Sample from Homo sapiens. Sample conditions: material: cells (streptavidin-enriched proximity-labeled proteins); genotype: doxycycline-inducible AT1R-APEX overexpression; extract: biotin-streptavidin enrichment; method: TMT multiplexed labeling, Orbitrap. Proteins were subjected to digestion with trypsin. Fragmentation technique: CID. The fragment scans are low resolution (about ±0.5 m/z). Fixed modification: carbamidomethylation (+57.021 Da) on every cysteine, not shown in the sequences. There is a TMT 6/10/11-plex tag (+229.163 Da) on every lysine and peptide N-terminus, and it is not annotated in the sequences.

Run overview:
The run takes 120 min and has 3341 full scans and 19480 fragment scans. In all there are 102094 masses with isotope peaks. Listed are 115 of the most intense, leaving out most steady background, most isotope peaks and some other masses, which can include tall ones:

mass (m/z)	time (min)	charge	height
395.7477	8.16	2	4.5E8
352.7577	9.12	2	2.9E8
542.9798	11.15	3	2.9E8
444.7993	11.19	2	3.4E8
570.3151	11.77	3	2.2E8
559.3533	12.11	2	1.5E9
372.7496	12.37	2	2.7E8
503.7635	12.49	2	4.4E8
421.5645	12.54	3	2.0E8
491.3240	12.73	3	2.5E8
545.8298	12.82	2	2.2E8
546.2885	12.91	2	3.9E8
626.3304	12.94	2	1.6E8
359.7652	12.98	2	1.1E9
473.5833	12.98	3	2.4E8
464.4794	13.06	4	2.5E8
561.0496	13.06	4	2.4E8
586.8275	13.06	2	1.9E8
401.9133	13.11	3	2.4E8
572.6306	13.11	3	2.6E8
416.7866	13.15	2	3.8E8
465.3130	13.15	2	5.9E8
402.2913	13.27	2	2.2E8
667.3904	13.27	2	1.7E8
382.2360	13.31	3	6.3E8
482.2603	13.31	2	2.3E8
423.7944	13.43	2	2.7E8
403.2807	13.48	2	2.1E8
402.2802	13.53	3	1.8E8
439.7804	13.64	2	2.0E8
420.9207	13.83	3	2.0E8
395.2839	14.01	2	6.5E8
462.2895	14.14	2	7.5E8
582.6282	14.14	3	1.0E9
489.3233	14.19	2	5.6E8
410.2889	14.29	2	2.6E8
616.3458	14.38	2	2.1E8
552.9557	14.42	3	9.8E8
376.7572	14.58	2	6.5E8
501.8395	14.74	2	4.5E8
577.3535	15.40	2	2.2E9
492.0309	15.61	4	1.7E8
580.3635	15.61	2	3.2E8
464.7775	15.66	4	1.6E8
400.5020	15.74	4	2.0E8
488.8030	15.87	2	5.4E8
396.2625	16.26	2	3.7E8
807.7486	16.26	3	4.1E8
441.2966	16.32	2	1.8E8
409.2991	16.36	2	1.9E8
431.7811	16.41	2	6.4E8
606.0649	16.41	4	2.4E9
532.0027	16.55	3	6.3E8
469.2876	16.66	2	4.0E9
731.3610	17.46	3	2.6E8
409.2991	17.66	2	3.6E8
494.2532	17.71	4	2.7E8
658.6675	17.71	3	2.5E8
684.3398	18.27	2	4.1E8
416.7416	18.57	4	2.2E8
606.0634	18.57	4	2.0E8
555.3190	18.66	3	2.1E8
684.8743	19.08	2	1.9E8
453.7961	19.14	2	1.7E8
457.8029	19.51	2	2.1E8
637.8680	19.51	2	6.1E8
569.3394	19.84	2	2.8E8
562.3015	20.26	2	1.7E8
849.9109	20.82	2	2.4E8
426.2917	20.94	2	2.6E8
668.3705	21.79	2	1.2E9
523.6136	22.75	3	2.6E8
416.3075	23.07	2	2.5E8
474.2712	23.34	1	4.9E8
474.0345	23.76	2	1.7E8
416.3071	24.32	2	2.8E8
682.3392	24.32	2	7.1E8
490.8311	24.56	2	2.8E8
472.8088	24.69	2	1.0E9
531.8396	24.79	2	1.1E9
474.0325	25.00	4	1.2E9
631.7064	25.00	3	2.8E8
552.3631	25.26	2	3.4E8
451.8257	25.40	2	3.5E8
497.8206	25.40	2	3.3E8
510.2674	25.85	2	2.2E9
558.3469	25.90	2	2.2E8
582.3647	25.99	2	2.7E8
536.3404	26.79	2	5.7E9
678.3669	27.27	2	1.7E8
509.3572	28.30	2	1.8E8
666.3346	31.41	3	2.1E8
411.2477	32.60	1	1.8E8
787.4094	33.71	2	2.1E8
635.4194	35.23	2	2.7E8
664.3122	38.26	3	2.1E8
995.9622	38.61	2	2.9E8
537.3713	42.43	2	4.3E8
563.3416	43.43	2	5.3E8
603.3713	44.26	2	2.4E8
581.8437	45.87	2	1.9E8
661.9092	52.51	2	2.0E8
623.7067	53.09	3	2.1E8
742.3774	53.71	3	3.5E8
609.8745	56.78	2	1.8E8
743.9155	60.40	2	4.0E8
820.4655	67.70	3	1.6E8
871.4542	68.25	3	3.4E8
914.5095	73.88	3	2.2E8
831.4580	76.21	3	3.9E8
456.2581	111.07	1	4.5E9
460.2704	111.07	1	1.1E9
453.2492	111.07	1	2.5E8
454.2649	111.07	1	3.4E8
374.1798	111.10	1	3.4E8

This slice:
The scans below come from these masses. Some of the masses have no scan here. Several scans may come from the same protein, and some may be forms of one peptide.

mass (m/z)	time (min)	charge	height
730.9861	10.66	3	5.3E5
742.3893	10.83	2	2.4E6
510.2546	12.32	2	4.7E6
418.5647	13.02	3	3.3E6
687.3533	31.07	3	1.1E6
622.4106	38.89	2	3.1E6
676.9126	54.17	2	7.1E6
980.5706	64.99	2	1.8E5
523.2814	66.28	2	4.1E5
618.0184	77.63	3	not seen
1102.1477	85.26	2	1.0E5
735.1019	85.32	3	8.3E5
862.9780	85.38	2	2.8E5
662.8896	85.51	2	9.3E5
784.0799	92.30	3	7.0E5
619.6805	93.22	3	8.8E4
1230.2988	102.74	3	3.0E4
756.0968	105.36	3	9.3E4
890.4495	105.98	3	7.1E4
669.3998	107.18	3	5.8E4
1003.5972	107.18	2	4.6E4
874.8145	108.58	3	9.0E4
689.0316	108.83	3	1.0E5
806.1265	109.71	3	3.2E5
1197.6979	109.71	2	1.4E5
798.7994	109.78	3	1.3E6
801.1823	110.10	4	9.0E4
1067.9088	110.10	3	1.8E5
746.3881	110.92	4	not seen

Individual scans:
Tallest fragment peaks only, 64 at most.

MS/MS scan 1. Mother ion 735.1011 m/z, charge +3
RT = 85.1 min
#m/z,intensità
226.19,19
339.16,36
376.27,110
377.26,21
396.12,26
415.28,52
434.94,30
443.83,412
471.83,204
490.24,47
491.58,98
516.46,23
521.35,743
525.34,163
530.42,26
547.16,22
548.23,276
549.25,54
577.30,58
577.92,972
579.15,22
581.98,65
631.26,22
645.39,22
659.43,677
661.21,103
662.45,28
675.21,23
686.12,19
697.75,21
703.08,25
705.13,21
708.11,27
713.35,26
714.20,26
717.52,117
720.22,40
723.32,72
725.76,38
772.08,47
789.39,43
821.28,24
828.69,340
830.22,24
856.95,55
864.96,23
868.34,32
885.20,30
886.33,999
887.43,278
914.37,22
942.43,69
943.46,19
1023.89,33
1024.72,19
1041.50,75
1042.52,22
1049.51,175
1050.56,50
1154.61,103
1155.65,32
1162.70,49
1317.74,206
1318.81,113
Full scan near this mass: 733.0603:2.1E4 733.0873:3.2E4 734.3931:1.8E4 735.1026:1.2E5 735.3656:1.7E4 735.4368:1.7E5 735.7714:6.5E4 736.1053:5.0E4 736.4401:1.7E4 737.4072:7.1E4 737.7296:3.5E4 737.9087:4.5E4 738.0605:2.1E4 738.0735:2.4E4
ID: FLPGQGLVLYPQIGDK - 99%
From: Ephrin-B2 (EFNB2, P52799)
Explained peaks:
886.33: y6
577.92: b9++
521.35: b8++
659.43: b10++
443.83: y6++
828.69: b13++
887.43: y6 M+1
548.23: y3
1317.74: b10
471.83: b7++
1049.51: y7
525.34: y7++
1318.81: b10 M+1
376.27: y1
661.21: y4
1154.61: b9
1041.50: b8
942.43: b7
581.98: y8++
856.95: b14++
549.25: y3 M+1
1050.56: y7 M+1
1162.70: y8
490.24: b2
789.39: y5
868.34: y6-H2O
1155.65: b9 M+1
1042.52: b8 M+1
631.26: y9++
943.46: b7 M+1

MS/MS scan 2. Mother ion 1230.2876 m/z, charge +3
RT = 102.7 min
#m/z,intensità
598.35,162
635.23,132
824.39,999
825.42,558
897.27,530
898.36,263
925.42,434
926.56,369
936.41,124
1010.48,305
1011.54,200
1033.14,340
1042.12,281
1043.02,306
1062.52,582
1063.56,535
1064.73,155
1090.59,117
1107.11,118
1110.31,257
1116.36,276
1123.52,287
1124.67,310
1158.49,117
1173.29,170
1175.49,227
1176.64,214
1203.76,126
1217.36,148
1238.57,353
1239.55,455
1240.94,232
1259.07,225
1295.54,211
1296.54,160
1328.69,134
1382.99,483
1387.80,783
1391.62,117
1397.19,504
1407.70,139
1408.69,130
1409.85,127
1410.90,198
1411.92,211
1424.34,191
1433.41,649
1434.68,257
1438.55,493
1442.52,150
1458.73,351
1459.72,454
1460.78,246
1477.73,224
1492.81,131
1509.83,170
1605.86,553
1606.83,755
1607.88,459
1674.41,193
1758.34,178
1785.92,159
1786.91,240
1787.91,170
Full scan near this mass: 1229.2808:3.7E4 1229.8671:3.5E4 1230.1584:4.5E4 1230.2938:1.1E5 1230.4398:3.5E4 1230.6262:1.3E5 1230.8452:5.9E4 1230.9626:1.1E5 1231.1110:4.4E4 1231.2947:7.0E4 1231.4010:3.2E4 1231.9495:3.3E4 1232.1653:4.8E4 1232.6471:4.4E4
ID: none found

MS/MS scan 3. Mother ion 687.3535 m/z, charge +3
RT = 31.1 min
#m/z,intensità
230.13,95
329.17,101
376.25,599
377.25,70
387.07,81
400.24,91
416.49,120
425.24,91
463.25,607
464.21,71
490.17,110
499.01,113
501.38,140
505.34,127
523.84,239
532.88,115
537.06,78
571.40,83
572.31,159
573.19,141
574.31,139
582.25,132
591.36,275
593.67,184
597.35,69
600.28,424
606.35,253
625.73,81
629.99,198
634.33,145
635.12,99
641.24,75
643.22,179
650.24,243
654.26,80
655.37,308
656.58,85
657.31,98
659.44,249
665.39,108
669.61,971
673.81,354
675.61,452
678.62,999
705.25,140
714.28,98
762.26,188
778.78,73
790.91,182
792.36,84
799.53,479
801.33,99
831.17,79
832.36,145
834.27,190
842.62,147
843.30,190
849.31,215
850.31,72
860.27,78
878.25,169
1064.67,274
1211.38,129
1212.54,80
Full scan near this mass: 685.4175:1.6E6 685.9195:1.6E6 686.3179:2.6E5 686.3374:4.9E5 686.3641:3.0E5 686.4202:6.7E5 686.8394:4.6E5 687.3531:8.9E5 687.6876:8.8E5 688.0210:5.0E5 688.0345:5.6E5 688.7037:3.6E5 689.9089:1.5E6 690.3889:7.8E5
ID: TQGSSTSWFGSNQSK - 99%
From: Rho GTPase-activating protein 12 (ARHGAP12, Q8IWW6)
Explained peaks:
678.62: b11++
669.61: b11-H2O++
463.25: y2
376.25: y1
799.53: b13++
591.36: y3
1064.67: b8
606.35: b9++
523.84: b8-H2O++
849.31: y6
843.30: b14++
878.25: b7
832.36: y6-NH3
705.25: y4
1211.38: b9
532.88: b8++
499.01: y7++
801.33: y13++
425.24: y6++
792.36: y5
1212.54: b9 M+1
860.27: b7-H2O
850.31: y6 M+1
464.21: y2 M+1
377.25: y1 M+1
597.35: b9-H2O++

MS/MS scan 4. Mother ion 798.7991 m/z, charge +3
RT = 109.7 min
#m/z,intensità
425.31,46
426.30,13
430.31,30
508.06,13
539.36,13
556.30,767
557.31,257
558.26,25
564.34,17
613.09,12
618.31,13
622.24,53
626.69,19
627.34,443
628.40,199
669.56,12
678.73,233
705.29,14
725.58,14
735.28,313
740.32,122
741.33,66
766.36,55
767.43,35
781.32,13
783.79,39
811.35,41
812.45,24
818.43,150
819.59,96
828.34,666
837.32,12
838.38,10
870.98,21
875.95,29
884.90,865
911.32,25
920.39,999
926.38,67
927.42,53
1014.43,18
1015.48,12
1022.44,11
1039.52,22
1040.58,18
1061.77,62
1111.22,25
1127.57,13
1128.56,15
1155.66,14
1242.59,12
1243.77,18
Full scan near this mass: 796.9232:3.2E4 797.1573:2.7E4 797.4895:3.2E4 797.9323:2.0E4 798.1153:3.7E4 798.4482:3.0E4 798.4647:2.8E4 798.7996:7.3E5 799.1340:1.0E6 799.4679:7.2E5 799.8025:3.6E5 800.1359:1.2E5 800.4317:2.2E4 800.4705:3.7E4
ID: SISTSLPVLDLIDAIAPNAVR - 99%
From: Plastin-1 (PLS1, Q14651)
Explained peaks:
920.39: b16++
884.90: b15++
556.30: y5
828.34: b14++
627.34: y6
735.28: b12++
557.31: y5 M+1
678.73: b11++
628.40: y6 M+1
818.43: b6
740.32: y7
819.59: b6 M+1
926.38: y9
741.33: y7 M+1
811.35: y8
430.31: b2
812.45: y8 M+1

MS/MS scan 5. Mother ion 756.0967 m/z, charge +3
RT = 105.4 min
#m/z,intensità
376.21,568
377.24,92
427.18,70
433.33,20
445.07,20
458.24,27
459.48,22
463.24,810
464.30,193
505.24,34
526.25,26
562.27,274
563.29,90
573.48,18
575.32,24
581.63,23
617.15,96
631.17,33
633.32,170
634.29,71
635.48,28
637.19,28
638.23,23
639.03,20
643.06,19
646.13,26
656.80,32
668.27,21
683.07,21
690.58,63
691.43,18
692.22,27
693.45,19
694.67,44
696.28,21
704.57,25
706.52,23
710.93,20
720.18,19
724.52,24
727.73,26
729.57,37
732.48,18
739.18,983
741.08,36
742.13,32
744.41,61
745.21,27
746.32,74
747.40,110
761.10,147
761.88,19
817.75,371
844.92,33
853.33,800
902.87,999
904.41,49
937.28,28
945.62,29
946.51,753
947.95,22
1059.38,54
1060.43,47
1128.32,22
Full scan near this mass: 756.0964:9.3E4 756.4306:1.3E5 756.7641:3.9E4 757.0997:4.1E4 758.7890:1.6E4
ID: IDPFEDLSFNLLAVSK - 99%
From: Synaptojanin-1 (SYNJ1, O43426)
Explained peaks:
902.87: b14++
463.24: y2
853.33: b13++
376.21: y1
817.75: b12++
562.27: y3
464.30: y2 M+1
633.32: y4
761.10: b11++
377.24: y1 M+1
563.29: y3 M+1
746.32: y5
634.29: y4 M+1
1059.38: b7
458.24: b2

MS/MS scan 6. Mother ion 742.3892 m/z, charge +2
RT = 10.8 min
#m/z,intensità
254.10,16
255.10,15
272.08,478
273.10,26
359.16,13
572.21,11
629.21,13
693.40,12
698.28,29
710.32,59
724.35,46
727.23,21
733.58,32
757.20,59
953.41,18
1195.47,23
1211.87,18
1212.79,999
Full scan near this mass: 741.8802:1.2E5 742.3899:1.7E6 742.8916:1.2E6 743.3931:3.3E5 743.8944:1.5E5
ID: EVNGQPVGSDPR - 99%
From: MAGUK p55 subfamily member 2 (MPP2, Q14168)
Explained peaks:
272.08: y2
710.32: y7-NH3
757.20: b5
1195.47: b10-NH3
727.23: y7
953.41: b7
254.10: y2-H2O
359.16: b1
629.21: b4
572.21: b3

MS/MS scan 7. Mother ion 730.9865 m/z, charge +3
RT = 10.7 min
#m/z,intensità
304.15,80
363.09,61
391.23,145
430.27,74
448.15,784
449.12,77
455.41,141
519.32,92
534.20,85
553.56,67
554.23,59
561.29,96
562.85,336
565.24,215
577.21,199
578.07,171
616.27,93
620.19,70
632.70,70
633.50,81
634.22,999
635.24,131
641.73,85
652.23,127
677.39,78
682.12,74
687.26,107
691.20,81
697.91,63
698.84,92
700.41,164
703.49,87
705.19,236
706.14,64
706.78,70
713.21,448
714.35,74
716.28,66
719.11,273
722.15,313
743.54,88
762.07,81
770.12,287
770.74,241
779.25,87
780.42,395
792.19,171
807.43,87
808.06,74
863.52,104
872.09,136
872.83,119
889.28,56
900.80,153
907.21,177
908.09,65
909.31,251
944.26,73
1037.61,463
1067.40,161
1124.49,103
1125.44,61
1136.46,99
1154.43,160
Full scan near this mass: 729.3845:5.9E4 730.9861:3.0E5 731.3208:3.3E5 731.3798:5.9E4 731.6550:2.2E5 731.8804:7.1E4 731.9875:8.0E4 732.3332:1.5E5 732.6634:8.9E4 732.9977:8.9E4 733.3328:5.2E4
ID: TSFSQEQSCDSAGEGSER - 99%
From: Rho GTPase-activating protein 12 (ARHGAP12, Q8IWW6)
Explained peaks:
634.22: y6
448.15: y4
1037.61: b7
780.42: b5
562.85: b8++
770.12: y14++ or b12-H2O++
909.31: b6
705.19: y7
565.24: b3
577.21: y5
907.21: y9
792.19: y8
700.41: b10++
1067.40: y10
1154.43: y11
900.80: b15++
391.23: y3
635.24: y6 M+1
652.23: b4
872.83: b14++
687.26: y7-H2O
863.52: b14-H2O++
1124.49: b8
616.27: y6-H2O
779.25: b12++
641.73: y12++
534.20: y10++
691.20: b10-H2O++
304.15: y2
449.12: y4 M+1
430.27: y4-H2O
808.06: b13++
944.26: b16++
632.70: y12-H2O++
908.09: y9 M+1
1125.44: b8 M+1
889.28: y9-H2O

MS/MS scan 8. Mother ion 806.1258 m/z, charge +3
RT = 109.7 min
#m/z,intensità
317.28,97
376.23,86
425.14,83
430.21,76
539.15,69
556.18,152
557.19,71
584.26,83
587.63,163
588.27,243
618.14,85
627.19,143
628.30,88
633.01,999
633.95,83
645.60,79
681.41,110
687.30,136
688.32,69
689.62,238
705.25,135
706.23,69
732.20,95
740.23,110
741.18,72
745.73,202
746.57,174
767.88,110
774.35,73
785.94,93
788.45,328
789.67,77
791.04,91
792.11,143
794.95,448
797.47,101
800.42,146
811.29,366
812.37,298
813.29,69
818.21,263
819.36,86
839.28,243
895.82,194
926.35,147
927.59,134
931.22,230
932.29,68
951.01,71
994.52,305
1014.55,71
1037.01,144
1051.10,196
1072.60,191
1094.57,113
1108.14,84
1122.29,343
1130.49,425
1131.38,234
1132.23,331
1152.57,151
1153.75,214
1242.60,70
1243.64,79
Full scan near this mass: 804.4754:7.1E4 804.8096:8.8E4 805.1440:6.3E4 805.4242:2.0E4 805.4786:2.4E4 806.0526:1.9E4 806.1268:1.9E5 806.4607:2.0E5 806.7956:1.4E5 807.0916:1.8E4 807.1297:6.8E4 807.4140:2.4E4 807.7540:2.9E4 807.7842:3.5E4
Against scan 4, the neutral mass is about 21.98 Da heavier. The peaks in common include that scan's b2, b6, y5, y6, y7, y8 and y9. Moved by the same mass, divided by the ion's charge: scan 4's b11++ to 689.62, b16++ to 931.22.
ID: SISTSLPVLDLIDAIAPNAVR with a sodium ion in place of a proton (+21.982 Da) (unlocalised) - 90%
From: Plastin-1 (PLS1, Q14651)
Explained peaks:
633.01: b10++
811.29: y8
994.52: y19++
818.21: b6
689.62: b11++
931.22: b16++
745.73: b12++
556.18: y5
1152.57: y11
926.35: y9
627.19: y6
687.30: b5-H2O
705.25: b5
740.23: y7
819.36: b6 M+1
618.14: b4
430.21: b2
557.19: y5 M+1
1014.55: b8
688.32: b5-H2O M+1
706.23: b5 M+1
539.15: y5-NH3

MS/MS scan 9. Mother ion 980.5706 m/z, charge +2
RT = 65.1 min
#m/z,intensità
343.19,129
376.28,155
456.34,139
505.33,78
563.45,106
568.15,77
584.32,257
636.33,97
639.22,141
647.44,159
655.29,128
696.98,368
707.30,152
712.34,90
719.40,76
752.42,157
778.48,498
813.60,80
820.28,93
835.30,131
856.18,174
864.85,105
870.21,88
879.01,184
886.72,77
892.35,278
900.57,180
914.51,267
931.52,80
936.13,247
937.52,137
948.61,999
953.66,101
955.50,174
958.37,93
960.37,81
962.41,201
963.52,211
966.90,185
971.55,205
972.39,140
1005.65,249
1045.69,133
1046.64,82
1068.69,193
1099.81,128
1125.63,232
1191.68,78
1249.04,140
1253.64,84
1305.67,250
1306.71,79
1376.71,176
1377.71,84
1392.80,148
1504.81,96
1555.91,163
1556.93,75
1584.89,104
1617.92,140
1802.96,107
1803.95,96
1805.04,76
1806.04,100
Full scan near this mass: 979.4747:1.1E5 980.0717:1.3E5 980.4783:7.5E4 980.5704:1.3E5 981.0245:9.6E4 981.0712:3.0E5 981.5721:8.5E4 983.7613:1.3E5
ID: LLQAGGSVLGQAMEK - 99%
From: Lanosterol 14-alpha demethylase (CYP51A1, Q16850)
Explained peaks:
892.35: y6
584.32: b3
1305.67: y11
1005.65: y7
1125.63: b10
971.55: parent-H2O++
1068.69: b9
1376.71: y12
955.50: b8
752.42: b6-NH3
376.28: y1
707.30: y4
1617.92: y14
456.34: b2
937.52: b8-H2O
835.30: y5
343.19: b1
655.29: b4
1584.89: b14
636.33: y3
1504.81: y13
712.34: b5
1253.64: b11
1377.71: y12 M+1
1191.68: y9
505.33: y2

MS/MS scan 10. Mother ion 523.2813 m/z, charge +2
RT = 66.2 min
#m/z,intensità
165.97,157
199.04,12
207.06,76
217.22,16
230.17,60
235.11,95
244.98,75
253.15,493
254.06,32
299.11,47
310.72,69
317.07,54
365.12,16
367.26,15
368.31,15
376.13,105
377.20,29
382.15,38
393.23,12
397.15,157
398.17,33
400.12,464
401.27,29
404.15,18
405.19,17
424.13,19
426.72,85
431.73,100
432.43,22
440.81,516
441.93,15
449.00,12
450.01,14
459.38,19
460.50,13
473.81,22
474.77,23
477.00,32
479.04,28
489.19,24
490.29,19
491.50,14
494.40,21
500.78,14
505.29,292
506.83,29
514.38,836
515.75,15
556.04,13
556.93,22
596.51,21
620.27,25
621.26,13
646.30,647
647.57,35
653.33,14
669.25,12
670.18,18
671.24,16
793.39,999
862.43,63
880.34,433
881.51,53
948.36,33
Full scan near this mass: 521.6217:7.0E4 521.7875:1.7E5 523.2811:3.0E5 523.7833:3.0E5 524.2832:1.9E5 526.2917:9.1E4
ID: YGPVFSF - 98%
From: Lanosterol 14-alpha demethylase (CYP51A1, Q16850)
Explained peaks:
793.39: b5
514.38: parent-H2O++
646.30: b4
253.15: y2
400.12: y3
880.34: b6
165.97: y1
235.11: y2-H2O
862.43: b6-H2O
881.51: b6 M+1
382.15: y3-H2O
401.27: y3 M+1

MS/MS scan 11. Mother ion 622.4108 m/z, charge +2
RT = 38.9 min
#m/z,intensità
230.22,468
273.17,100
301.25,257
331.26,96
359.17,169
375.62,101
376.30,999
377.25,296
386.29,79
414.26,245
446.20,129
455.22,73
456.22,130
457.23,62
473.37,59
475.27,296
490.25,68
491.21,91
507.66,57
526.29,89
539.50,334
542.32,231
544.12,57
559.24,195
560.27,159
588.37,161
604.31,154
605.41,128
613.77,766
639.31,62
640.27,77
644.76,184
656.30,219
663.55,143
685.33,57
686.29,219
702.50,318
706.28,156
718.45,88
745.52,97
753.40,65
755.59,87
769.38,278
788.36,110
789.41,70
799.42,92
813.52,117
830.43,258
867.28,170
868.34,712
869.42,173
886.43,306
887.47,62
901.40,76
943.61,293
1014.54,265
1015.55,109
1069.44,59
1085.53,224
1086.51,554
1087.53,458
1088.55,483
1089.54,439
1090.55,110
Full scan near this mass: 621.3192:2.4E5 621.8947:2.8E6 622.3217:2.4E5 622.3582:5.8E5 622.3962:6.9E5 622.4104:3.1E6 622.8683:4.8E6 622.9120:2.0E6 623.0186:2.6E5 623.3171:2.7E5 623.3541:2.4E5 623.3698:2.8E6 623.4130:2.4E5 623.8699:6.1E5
ID: ALQNLVK - 99%
From: Importin subunit beta-1 (KPNB1, Q14974)
Explained peaks:
376.30: y1
613.77: parent-H2O++
868.34: b6
702.50: y4
377.25: y1 M+1
475.27: y2
943.61: y6
769.38: b5
830.43: y5
301.25: b1
414.26: b2
542.32: b3
656.30: b4
869.42: b6 M+1
359.17: y1-NH3
588.37: y3
813.52: y5-NH3
273.17: a1
386.29: a2
639.31: b4-NH3
685.33: y4-NH3

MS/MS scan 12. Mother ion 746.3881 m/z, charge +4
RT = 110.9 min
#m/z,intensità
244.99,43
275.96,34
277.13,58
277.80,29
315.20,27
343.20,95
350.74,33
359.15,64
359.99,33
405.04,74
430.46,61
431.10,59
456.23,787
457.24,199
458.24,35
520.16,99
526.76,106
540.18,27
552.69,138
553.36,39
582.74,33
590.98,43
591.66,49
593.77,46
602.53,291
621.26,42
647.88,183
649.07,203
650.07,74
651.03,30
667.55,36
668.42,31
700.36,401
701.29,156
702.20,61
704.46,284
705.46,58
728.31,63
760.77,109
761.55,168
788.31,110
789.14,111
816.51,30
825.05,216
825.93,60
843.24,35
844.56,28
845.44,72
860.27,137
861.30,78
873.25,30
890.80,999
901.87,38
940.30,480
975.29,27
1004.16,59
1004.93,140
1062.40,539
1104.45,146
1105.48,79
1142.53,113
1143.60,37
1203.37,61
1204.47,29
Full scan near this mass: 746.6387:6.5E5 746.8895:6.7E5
ID: IIPFCDEVMQLLLENLGNENVHR - 99%
From: Importin subunit beta-1 (KPNB1, Q14974)
Explained peaks:
890.80: y15++
456.23: b2
1062.40: y18++
940.30: y16++
700.36: b4
602.53: b8++
704.46: y12++
825.05: y14++
457.24: b2 M+1
647.88: y11++
701.29: b4 M+1
1104.45: b7
1004.93: y17++
552.69: b7++
860.27: b5
1142.53: y19++
788.31: b11++
760.77: y13++
526.76: y9++
343.20: b1
1105.48: b7 M+1
861.30: b5 M+1
553.36: b3
975.29: b6
315.20: a1

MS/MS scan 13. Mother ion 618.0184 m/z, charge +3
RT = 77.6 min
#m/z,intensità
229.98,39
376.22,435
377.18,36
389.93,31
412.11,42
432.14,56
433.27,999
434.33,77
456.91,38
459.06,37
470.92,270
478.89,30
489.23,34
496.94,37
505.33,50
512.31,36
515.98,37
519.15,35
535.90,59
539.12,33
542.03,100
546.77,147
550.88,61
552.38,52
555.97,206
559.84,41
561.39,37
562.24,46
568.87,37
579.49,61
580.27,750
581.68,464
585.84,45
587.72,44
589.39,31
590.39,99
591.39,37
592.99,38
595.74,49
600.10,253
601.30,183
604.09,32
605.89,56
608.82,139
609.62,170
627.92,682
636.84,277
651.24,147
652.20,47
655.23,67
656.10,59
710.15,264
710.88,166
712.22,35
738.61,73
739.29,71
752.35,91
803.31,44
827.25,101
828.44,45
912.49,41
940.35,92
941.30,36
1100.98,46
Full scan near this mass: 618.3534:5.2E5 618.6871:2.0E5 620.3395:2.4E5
ID: AAGLIGDLCTAFGK - 99%
From: Importin subunit beta-1 (KPNB1, Q14974)
Explained peaks:
433.27: y2
580.27: y3
627.92: b11-H2O++
376.22: y1
636.84: b11++
470.92: b8++
710.15: b12++
651.24: y4
827.25: b7
542.03: b4 or b9-H2O++
590.39: y9-H2O++
940.35: b8
752.35: y5
434.33: y2 M+1
655.23: b5
652.20: y4 M+1
828.44: b7 M+1
377.18: y1 M+1
941.30: b8 M+1

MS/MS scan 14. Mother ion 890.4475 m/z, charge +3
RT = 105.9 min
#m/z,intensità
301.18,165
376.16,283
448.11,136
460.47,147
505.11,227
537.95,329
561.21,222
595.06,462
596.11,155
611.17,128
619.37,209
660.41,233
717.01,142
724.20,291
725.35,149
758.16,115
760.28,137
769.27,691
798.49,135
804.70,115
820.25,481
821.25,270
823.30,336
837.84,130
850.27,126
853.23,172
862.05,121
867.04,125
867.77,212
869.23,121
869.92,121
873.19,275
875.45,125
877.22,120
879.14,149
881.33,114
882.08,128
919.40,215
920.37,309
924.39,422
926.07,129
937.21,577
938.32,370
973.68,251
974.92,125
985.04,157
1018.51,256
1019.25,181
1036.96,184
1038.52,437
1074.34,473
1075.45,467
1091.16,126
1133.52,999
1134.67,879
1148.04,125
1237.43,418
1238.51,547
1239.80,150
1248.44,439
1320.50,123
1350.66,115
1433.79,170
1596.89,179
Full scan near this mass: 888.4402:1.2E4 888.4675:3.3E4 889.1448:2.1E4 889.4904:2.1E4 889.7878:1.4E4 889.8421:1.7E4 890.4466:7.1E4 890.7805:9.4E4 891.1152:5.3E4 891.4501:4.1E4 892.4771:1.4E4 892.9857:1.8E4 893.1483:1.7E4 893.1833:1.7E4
ID: AFIGSDVVDWLYHNVEGFTDR - 99%
From: Segment polarity protein dishevelled homolog DVL-3 (DVL3, Q92997)
Explained peaks:
1133.52: b9
1134.67: b9 M+1
769.27: y12++
937.21: y8
820.25: b6
1074.34: y9
595.06: y5
1248.44: b20++
1038.52: b16++
924.39: b14++
1237.43: y10
938.32: y8 M+1
823.30: y7
537.95: y4
724.20: y6
821.25: b6 M+1
1018.51: b8
660.41: b10++
561.21: b3
919.40: b7
619.37: y10++
301.18: b1
596.11: y5 M+1
725.35: y6 M+1
717.01: b11++
448.11: b2
798.49: b12++
867.04: b13++ or y14-H2O++
1350.66: y11

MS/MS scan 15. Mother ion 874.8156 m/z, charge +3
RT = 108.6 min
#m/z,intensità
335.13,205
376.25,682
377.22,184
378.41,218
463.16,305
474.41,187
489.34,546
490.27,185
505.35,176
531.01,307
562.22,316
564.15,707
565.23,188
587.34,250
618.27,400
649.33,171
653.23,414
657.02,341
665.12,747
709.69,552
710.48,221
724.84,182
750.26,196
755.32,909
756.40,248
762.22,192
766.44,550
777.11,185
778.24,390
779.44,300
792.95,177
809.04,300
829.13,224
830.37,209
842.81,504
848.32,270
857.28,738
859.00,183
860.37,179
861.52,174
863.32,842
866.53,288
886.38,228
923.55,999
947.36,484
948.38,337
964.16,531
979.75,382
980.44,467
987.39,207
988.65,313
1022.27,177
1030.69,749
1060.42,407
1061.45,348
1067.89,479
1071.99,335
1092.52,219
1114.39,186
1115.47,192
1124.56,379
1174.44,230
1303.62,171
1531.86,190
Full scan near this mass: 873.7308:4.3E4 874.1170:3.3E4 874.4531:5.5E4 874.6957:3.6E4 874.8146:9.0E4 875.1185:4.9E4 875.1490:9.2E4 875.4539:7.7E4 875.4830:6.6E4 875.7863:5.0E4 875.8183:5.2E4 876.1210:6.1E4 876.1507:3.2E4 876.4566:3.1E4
ID: VEENFVILFSDLTMHELK - 99%
From: Transcription elongation factor SPT5 (SUPT5H, O00267)
Explained peaks:
755.32: y4
376.25: y1
489.34: y2
947.36: b6
1067.89: b16++
1060.42: b7
618.27: y3
1124.56: b17++
1061.45: b7 M+1
948.38: b6 M+1
848.32: b5
587.34: b3 or b8++
756.40: y4 M+1
886.38: y5
378.41: y4++
987.39: y6
762.22: b11++
1115.47: b17-NH3++ or b17-H2O++
490.27: y2 M+1
377.22: y1 M+1
860.37: b13-H2O++ or b13-NH3++
1303.62: b9-NH3

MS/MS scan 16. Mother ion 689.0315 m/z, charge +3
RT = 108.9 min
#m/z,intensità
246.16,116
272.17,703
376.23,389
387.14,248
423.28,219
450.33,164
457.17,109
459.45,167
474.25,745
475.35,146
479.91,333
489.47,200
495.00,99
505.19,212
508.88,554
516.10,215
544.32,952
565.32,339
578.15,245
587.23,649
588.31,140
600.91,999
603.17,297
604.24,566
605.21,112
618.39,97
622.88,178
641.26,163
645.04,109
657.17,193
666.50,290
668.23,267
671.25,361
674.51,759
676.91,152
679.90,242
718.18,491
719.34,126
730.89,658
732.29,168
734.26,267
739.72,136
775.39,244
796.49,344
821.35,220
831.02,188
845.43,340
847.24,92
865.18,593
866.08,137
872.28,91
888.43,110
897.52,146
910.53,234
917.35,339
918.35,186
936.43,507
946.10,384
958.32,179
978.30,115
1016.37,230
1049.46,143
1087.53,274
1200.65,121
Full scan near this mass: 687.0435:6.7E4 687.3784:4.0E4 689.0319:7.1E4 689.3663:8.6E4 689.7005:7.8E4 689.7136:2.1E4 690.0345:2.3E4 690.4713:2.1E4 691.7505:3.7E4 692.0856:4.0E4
ID: FVQQLLELFDSEDPR - 99%
From: Serine/threonine-protein phosphatase 2A 56 kDa regulatory subunit alpha isoform (PPP2R5A, Q15172)
Explained peaks:
600.91: b8++
544.32: b7++
674.51: b9++
272.17: y2
587.23: b3-NH3
865.18: y7
604.24: b3
718.18: y6
946.10: b14++
845.43: b5
603.17: y5
1087.53: b7
387.14: y3
775.39: b11++
516.10: y4
831.02: b12-H2O++
732.29: b4
897.52: b13++
588.31: b3-NH3 M+1
866.08: y7 M+1
719.34: y6 M+1
1200.65: b8
978.30: y8
605.21: b3 M+1
888.43: b13-H2O++
847.24: y7-H2O

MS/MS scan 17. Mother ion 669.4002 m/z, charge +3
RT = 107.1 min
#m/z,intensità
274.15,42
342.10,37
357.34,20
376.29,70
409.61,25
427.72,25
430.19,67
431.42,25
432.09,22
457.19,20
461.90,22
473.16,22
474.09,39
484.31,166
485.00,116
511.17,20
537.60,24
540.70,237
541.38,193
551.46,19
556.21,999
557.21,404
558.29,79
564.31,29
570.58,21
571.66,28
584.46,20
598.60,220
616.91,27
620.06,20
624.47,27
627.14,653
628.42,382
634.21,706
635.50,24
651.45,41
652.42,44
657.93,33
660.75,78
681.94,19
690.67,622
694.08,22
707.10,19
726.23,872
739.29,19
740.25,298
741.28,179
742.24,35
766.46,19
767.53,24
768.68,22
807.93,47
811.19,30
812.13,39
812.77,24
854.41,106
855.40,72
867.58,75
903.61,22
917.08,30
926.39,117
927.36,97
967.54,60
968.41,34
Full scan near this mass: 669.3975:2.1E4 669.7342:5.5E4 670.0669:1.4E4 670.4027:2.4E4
Relative to scan 4, the neutral mass is about 388.20 Da lighter. Recurring here: scan 4's b2, y5, y6 and y9. Shifted by that mass, divided by the ion's charge: that scan's b11++ to 484.31 (b7++ here), b12++ to 540.70 (b8++ here), b16++ to 726.23 (b12++ here).
ID: SLPVLDLIDAIAPNAVR - 99%
From: Plastin-1 (PLS1, Q14651)
Explained peaks:
556.21: y5
726.23: b12++
634.21: y12++
627.14: y6
690.67: b11++ or y13++
557.21: y5 M+1
740.25: y7 or y14++
540.70: b8++
598.60: b9++
484.31: b7++
926.39: y9
854.41: b6
855.40: b6 M+1
430.19: b2
967.54: b7
274.15: y2
968.41: b7 M+1

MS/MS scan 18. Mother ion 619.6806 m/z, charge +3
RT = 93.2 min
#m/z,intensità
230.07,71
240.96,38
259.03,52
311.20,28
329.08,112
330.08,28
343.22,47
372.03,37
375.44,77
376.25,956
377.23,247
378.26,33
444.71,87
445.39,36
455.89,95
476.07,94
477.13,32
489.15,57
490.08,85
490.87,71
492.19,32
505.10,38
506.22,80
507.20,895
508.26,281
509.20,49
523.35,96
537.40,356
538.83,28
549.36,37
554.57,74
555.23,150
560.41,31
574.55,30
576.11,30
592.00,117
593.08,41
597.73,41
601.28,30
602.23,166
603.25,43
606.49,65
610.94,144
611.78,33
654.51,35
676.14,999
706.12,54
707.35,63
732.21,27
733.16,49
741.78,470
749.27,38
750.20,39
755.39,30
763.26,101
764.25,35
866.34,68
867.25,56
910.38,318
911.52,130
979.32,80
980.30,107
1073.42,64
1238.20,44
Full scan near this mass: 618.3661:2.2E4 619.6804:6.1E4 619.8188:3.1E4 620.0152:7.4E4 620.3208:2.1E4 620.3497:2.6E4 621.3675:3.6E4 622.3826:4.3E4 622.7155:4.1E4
ID: IYLSCLEELMK - 99%
From: Pachytene checkpoint protein 2 homolog (TRIP13, Q15645)
Explained peaks:
676.14: y9++ or b9++
376.25: y1
507.20: y2
741.78: b10++
508.26: y2 M+1
377.23: y1 M+1
602.23: y3-H2O
555.23: b7++
490.08: b6++ or y2-NH3
506.22: b2
979.32: b6
866.34: b5
343.22: b1
601.28: b3-H2O

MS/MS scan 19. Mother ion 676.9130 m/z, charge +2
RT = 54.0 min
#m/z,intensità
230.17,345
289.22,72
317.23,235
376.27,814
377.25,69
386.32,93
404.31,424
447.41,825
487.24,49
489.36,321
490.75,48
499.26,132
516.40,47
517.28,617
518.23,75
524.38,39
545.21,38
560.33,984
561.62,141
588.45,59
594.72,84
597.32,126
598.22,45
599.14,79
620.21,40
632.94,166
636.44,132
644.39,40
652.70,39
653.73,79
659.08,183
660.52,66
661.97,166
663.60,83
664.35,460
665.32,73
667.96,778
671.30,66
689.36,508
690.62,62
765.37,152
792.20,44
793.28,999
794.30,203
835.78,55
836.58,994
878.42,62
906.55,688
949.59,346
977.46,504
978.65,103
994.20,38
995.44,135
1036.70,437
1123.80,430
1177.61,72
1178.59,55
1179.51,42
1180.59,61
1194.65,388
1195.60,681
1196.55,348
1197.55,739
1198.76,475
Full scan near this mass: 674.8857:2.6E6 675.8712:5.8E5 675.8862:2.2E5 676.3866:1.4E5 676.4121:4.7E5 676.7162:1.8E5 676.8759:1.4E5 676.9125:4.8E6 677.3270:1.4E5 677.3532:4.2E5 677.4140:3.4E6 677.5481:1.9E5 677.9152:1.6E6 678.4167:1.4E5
ID: SSLFELAK - 99%
From: Sodium-coupled neutral amino acid symporter 1 (SLC38A1, Q9H2H9)
Explained peaks:
793.28: b5
836.58: y5
560.33: y3
447.41: y2
376.27: y1 or a2
667.96: parent-H2O++
906.55: b6
517.28: b3
689.36: y4
977.46: b7
664.35: b4
1036.70: y7
404.31: b2
949.59: y6
489.36: a3
317.23: b1
794.30: b5 M+1
765.37: a5
499.26: b3-H2O
636.44: a4
978.65: b7 M+1
386.32: b2-H2O
518.23: b3 M+1
665.32: b4 M+1
289.22: a1
671.30: y4-H2O

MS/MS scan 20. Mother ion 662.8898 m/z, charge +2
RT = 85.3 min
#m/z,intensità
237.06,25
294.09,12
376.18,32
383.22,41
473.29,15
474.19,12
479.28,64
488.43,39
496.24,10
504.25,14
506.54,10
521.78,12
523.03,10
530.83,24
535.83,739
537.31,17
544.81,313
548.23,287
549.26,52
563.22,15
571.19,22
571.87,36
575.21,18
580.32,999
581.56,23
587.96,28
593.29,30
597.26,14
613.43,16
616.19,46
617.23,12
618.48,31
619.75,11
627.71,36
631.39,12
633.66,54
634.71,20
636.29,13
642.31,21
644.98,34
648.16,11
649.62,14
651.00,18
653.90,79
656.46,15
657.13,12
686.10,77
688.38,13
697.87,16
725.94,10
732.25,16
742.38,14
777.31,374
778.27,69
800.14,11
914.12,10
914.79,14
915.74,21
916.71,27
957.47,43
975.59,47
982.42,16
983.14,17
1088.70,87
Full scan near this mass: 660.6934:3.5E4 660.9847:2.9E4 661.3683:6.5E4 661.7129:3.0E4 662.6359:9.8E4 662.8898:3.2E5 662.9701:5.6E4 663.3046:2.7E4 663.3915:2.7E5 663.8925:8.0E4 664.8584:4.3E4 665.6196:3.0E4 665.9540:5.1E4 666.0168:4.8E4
ID: TVYALPTIAF - 55%
From: Sodium-coupled neutral amino acid symporter 1 (SLC38A1, Q9H2H9), if the peptide is right
Explained peaks:
777.31: b5
548.23: y5
1088.70: b8
653.90: parent-H2O++
778.27: b5 M+1
549.26: y5 M+1
975.59: b7
957.47: b7-H2O
593.29: b3
237.06: y2

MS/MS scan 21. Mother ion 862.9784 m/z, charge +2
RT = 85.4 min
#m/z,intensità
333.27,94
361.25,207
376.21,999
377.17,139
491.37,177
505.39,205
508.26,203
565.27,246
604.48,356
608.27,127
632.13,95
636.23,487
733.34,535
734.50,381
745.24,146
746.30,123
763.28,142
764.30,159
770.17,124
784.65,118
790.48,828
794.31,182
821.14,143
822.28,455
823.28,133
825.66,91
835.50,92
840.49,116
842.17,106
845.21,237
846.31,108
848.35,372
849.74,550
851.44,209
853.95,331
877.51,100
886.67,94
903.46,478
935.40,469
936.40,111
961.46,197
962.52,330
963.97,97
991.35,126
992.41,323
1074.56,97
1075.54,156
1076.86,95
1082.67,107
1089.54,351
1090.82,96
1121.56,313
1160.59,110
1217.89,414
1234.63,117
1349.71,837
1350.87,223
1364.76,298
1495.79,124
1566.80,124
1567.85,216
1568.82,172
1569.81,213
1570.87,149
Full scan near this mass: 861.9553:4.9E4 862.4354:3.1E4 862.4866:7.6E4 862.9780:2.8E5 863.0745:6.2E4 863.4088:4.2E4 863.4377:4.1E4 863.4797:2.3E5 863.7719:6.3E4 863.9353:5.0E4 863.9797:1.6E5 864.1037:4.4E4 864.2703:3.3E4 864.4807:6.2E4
ID: MFGAWLGELDK - 99%
From: Ras-associated and pleckstrin homology domains-containing protein 1 (RAPH1, Q70E73)
Explained peaks:
376.21: y1
1349.71: b10
790.48: y5
733.34: y4
636.23: b4
903.46: y6
935.40: b6
822.28: b5
1217.89: y9
604.48: y3
1089.54: y7
853.95: parent-H2O++
992.41: b7
1121.56: b8
1364.76: y10
565.27: b3
1350.87: b10 M+1
361.25: b1
508.26: b2
491.37: y2
377.17: y1 M+1
823.28: b5 M+1
608.27: a4
1234.63: b9
936.40: b6 M+1
1160.59: y8
333.27: a1

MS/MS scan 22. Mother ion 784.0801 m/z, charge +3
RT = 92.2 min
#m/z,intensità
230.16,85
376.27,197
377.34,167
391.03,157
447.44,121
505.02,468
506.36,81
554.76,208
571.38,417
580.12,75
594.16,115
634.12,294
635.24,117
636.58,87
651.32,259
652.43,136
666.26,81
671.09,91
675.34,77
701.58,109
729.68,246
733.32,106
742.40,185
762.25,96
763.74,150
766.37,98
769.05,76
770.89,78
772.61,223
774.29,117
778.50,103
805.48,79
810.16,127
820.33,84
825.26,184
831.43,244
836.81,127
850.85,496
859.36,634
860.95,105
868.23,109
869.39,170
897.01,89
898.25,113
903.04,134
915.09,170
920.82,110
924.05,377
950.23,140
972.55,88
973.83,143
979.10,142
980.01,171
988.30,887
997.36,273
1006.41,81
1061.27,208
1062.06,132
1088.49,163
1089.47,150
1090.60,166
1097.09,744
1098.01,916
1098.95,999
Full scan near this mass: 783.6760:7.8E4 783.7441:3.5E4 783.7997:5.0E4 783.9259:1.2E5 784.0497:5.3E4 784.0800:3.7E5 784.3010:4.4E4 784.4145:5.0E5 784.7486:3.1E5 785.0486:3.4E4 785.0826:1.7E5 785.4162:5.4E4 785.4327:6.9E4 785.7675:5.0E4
ID: not identified

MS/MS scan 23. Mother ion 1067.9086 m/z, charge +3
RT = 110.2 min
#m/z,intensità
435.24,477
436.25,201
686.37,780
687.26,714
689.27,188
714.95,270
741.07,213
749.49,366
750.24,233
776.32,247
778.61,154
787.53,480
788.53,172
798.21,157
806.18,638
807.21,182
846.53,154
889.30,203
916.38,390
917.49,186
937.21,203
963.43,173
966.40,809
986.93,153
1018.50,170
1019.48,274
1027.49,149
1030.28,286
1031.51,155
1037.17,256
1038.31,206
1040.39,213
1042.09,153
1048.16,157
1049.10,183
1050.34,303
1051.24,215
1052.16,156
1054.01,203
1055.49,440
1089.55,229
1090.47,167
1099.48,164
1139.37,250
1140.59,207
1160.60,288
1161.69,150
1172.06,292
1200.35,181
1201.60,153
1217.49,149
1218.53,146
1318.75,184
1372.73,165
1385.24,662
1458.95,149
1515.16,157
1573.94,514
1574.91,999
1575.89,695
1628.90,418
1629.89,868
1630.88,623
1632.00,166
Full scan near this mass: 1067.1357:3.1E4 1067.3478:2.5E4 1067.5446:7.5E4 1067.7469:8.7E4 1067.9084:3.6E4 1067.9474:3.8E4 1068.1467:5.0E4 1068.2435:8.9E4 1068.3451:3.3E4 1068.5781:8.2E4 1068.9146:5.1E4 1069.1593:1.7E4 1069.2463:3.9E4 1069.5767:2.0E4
ID: EAMQQVLDNLGSLPSATGAAELDLIFLR - 90%
From: a variant or close relative of MAGUK p55 subfamily member 2 (MPP2, Q14168)
Explained peaks:
1573.94: y15
787.53: y15++
435.24: y3
1628.90: b13
916.38: b6 or y18++
1160.60: y10
776.32: y6
1089.55: y9
889.30: y7
689.27: b4
1318.75: y12
1018.50: y8
1090.47: y9 M+1
1372.73: y13-NH3
1048.16: b19-H2O++
778.61: y15-H2O++
1161.69: y10 M+1
1217.49: y11

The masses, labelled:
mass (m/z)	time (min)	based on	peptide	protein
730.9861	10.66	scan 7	TSFSQEQSCDSAGEGSER	ARHGAP12
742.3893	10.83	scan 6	EVNGQPVGSDPR	MPP2
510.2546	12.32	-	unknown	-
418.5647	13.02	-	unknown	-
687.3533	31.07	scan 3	TQGSSTSWFGSNQSK	ARHGAP12
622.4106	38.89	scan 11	ALQNLVK	KPNB1
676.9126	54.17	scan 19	SSLFELAK	SLC38A1
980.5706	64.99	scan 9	LLQAGGSVLGQAMEK	CYP51A1
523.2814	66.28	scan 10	YGPVFSF	CYP51A1
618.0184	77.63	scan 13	AAGLIGDLCTAFGK	KPNB1
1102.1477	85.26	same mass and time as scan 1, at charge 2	FLPGQGLVLYPQIGDK	EFNB2
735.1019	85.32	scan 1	FLPGQGLVLYPQIGDK	EFNB2
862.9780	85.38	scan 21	MFGAWLGELDK	RAPH1
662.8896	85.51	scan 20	TVYALPTIAF (uncertain)	SLC38A1, if the peptide is right
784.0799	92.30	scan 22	unknown	-
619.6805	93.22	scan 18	IYLSCLEELMK	TRIP13
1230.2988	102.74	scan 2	unknown	-
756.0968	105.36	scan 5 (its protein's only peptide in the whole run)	IDPFEDLSFNLLAVSK	SYNJ1 (rests on one peptide)
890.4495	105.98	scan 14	AFIGSDVVDWLYHNVEGFTDR	DVL3
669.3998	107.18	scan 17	SLPVLDLIDAIAPNAVR	PLS1
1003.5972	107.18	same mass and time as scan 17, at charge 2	SLPVLDLIDAIAPNAVR	PLS1
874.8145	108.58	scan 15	VEENFVILFSDLTMHELK	SUPT5H
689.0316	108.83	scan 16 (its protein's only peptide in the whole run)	FVQQLLELFDSEDPR	PPP2R5A (rests on one peptide)
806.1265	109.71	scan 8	SISTSLPVLDLIDAIAPNAVR and a sodium ion in place of a proton (+21.982 Da), position not fixed by the fragments	PLS1
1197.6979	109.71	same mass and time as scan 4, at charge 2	SISTSLPVLDLIDAIAPNAVR	PLS1
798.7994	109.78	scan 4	SISTSLPVLDLIDAIAPNAVR	PLS1
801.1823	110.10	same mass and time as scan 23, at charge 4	EAMQQVLDNLGSLPSATGAAELDLIFLR	a variant or close relative of MPP2
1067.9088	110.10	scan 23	EAMQQVLDNLGSLPSATGAAELDLIFLR	a variant or close relative of MPP2
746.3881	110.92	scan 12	IIPFCDEVMQLLLENLGNENVHR	KPNB1

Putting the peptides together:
- Scans 3 and 7: 2 peptides of Rho GTPase-activating protein 12 (ARHGAP12, Q8IWW6). These scans cover residues 191-208 and 503-517 of its 846 residues.
- Scans 4, 8 and 17: 2 peptides of Plastin-1 (PLS1, Q14651). These scans cover residues 546-566 of its 629 residues.
- Scans 6 and 23: 2 peptides of MAGUK p55 subfamily member 2 (MPP2, Q14168) or of its close relatives.
- Scans 9 and 10: 2 peptides of Lanosterol 14-alpha demethylase (CYP51A1, Q16850). These scans cover residues 12-26 and 98-104 of its 509 residues.
- Scans 11, 12 and 13: 3 peptides of Importin subunit beta-1 (KPNB1, Q14974). These scans cover residues 237-243, 685-707 and 818-831 of its 876 residues.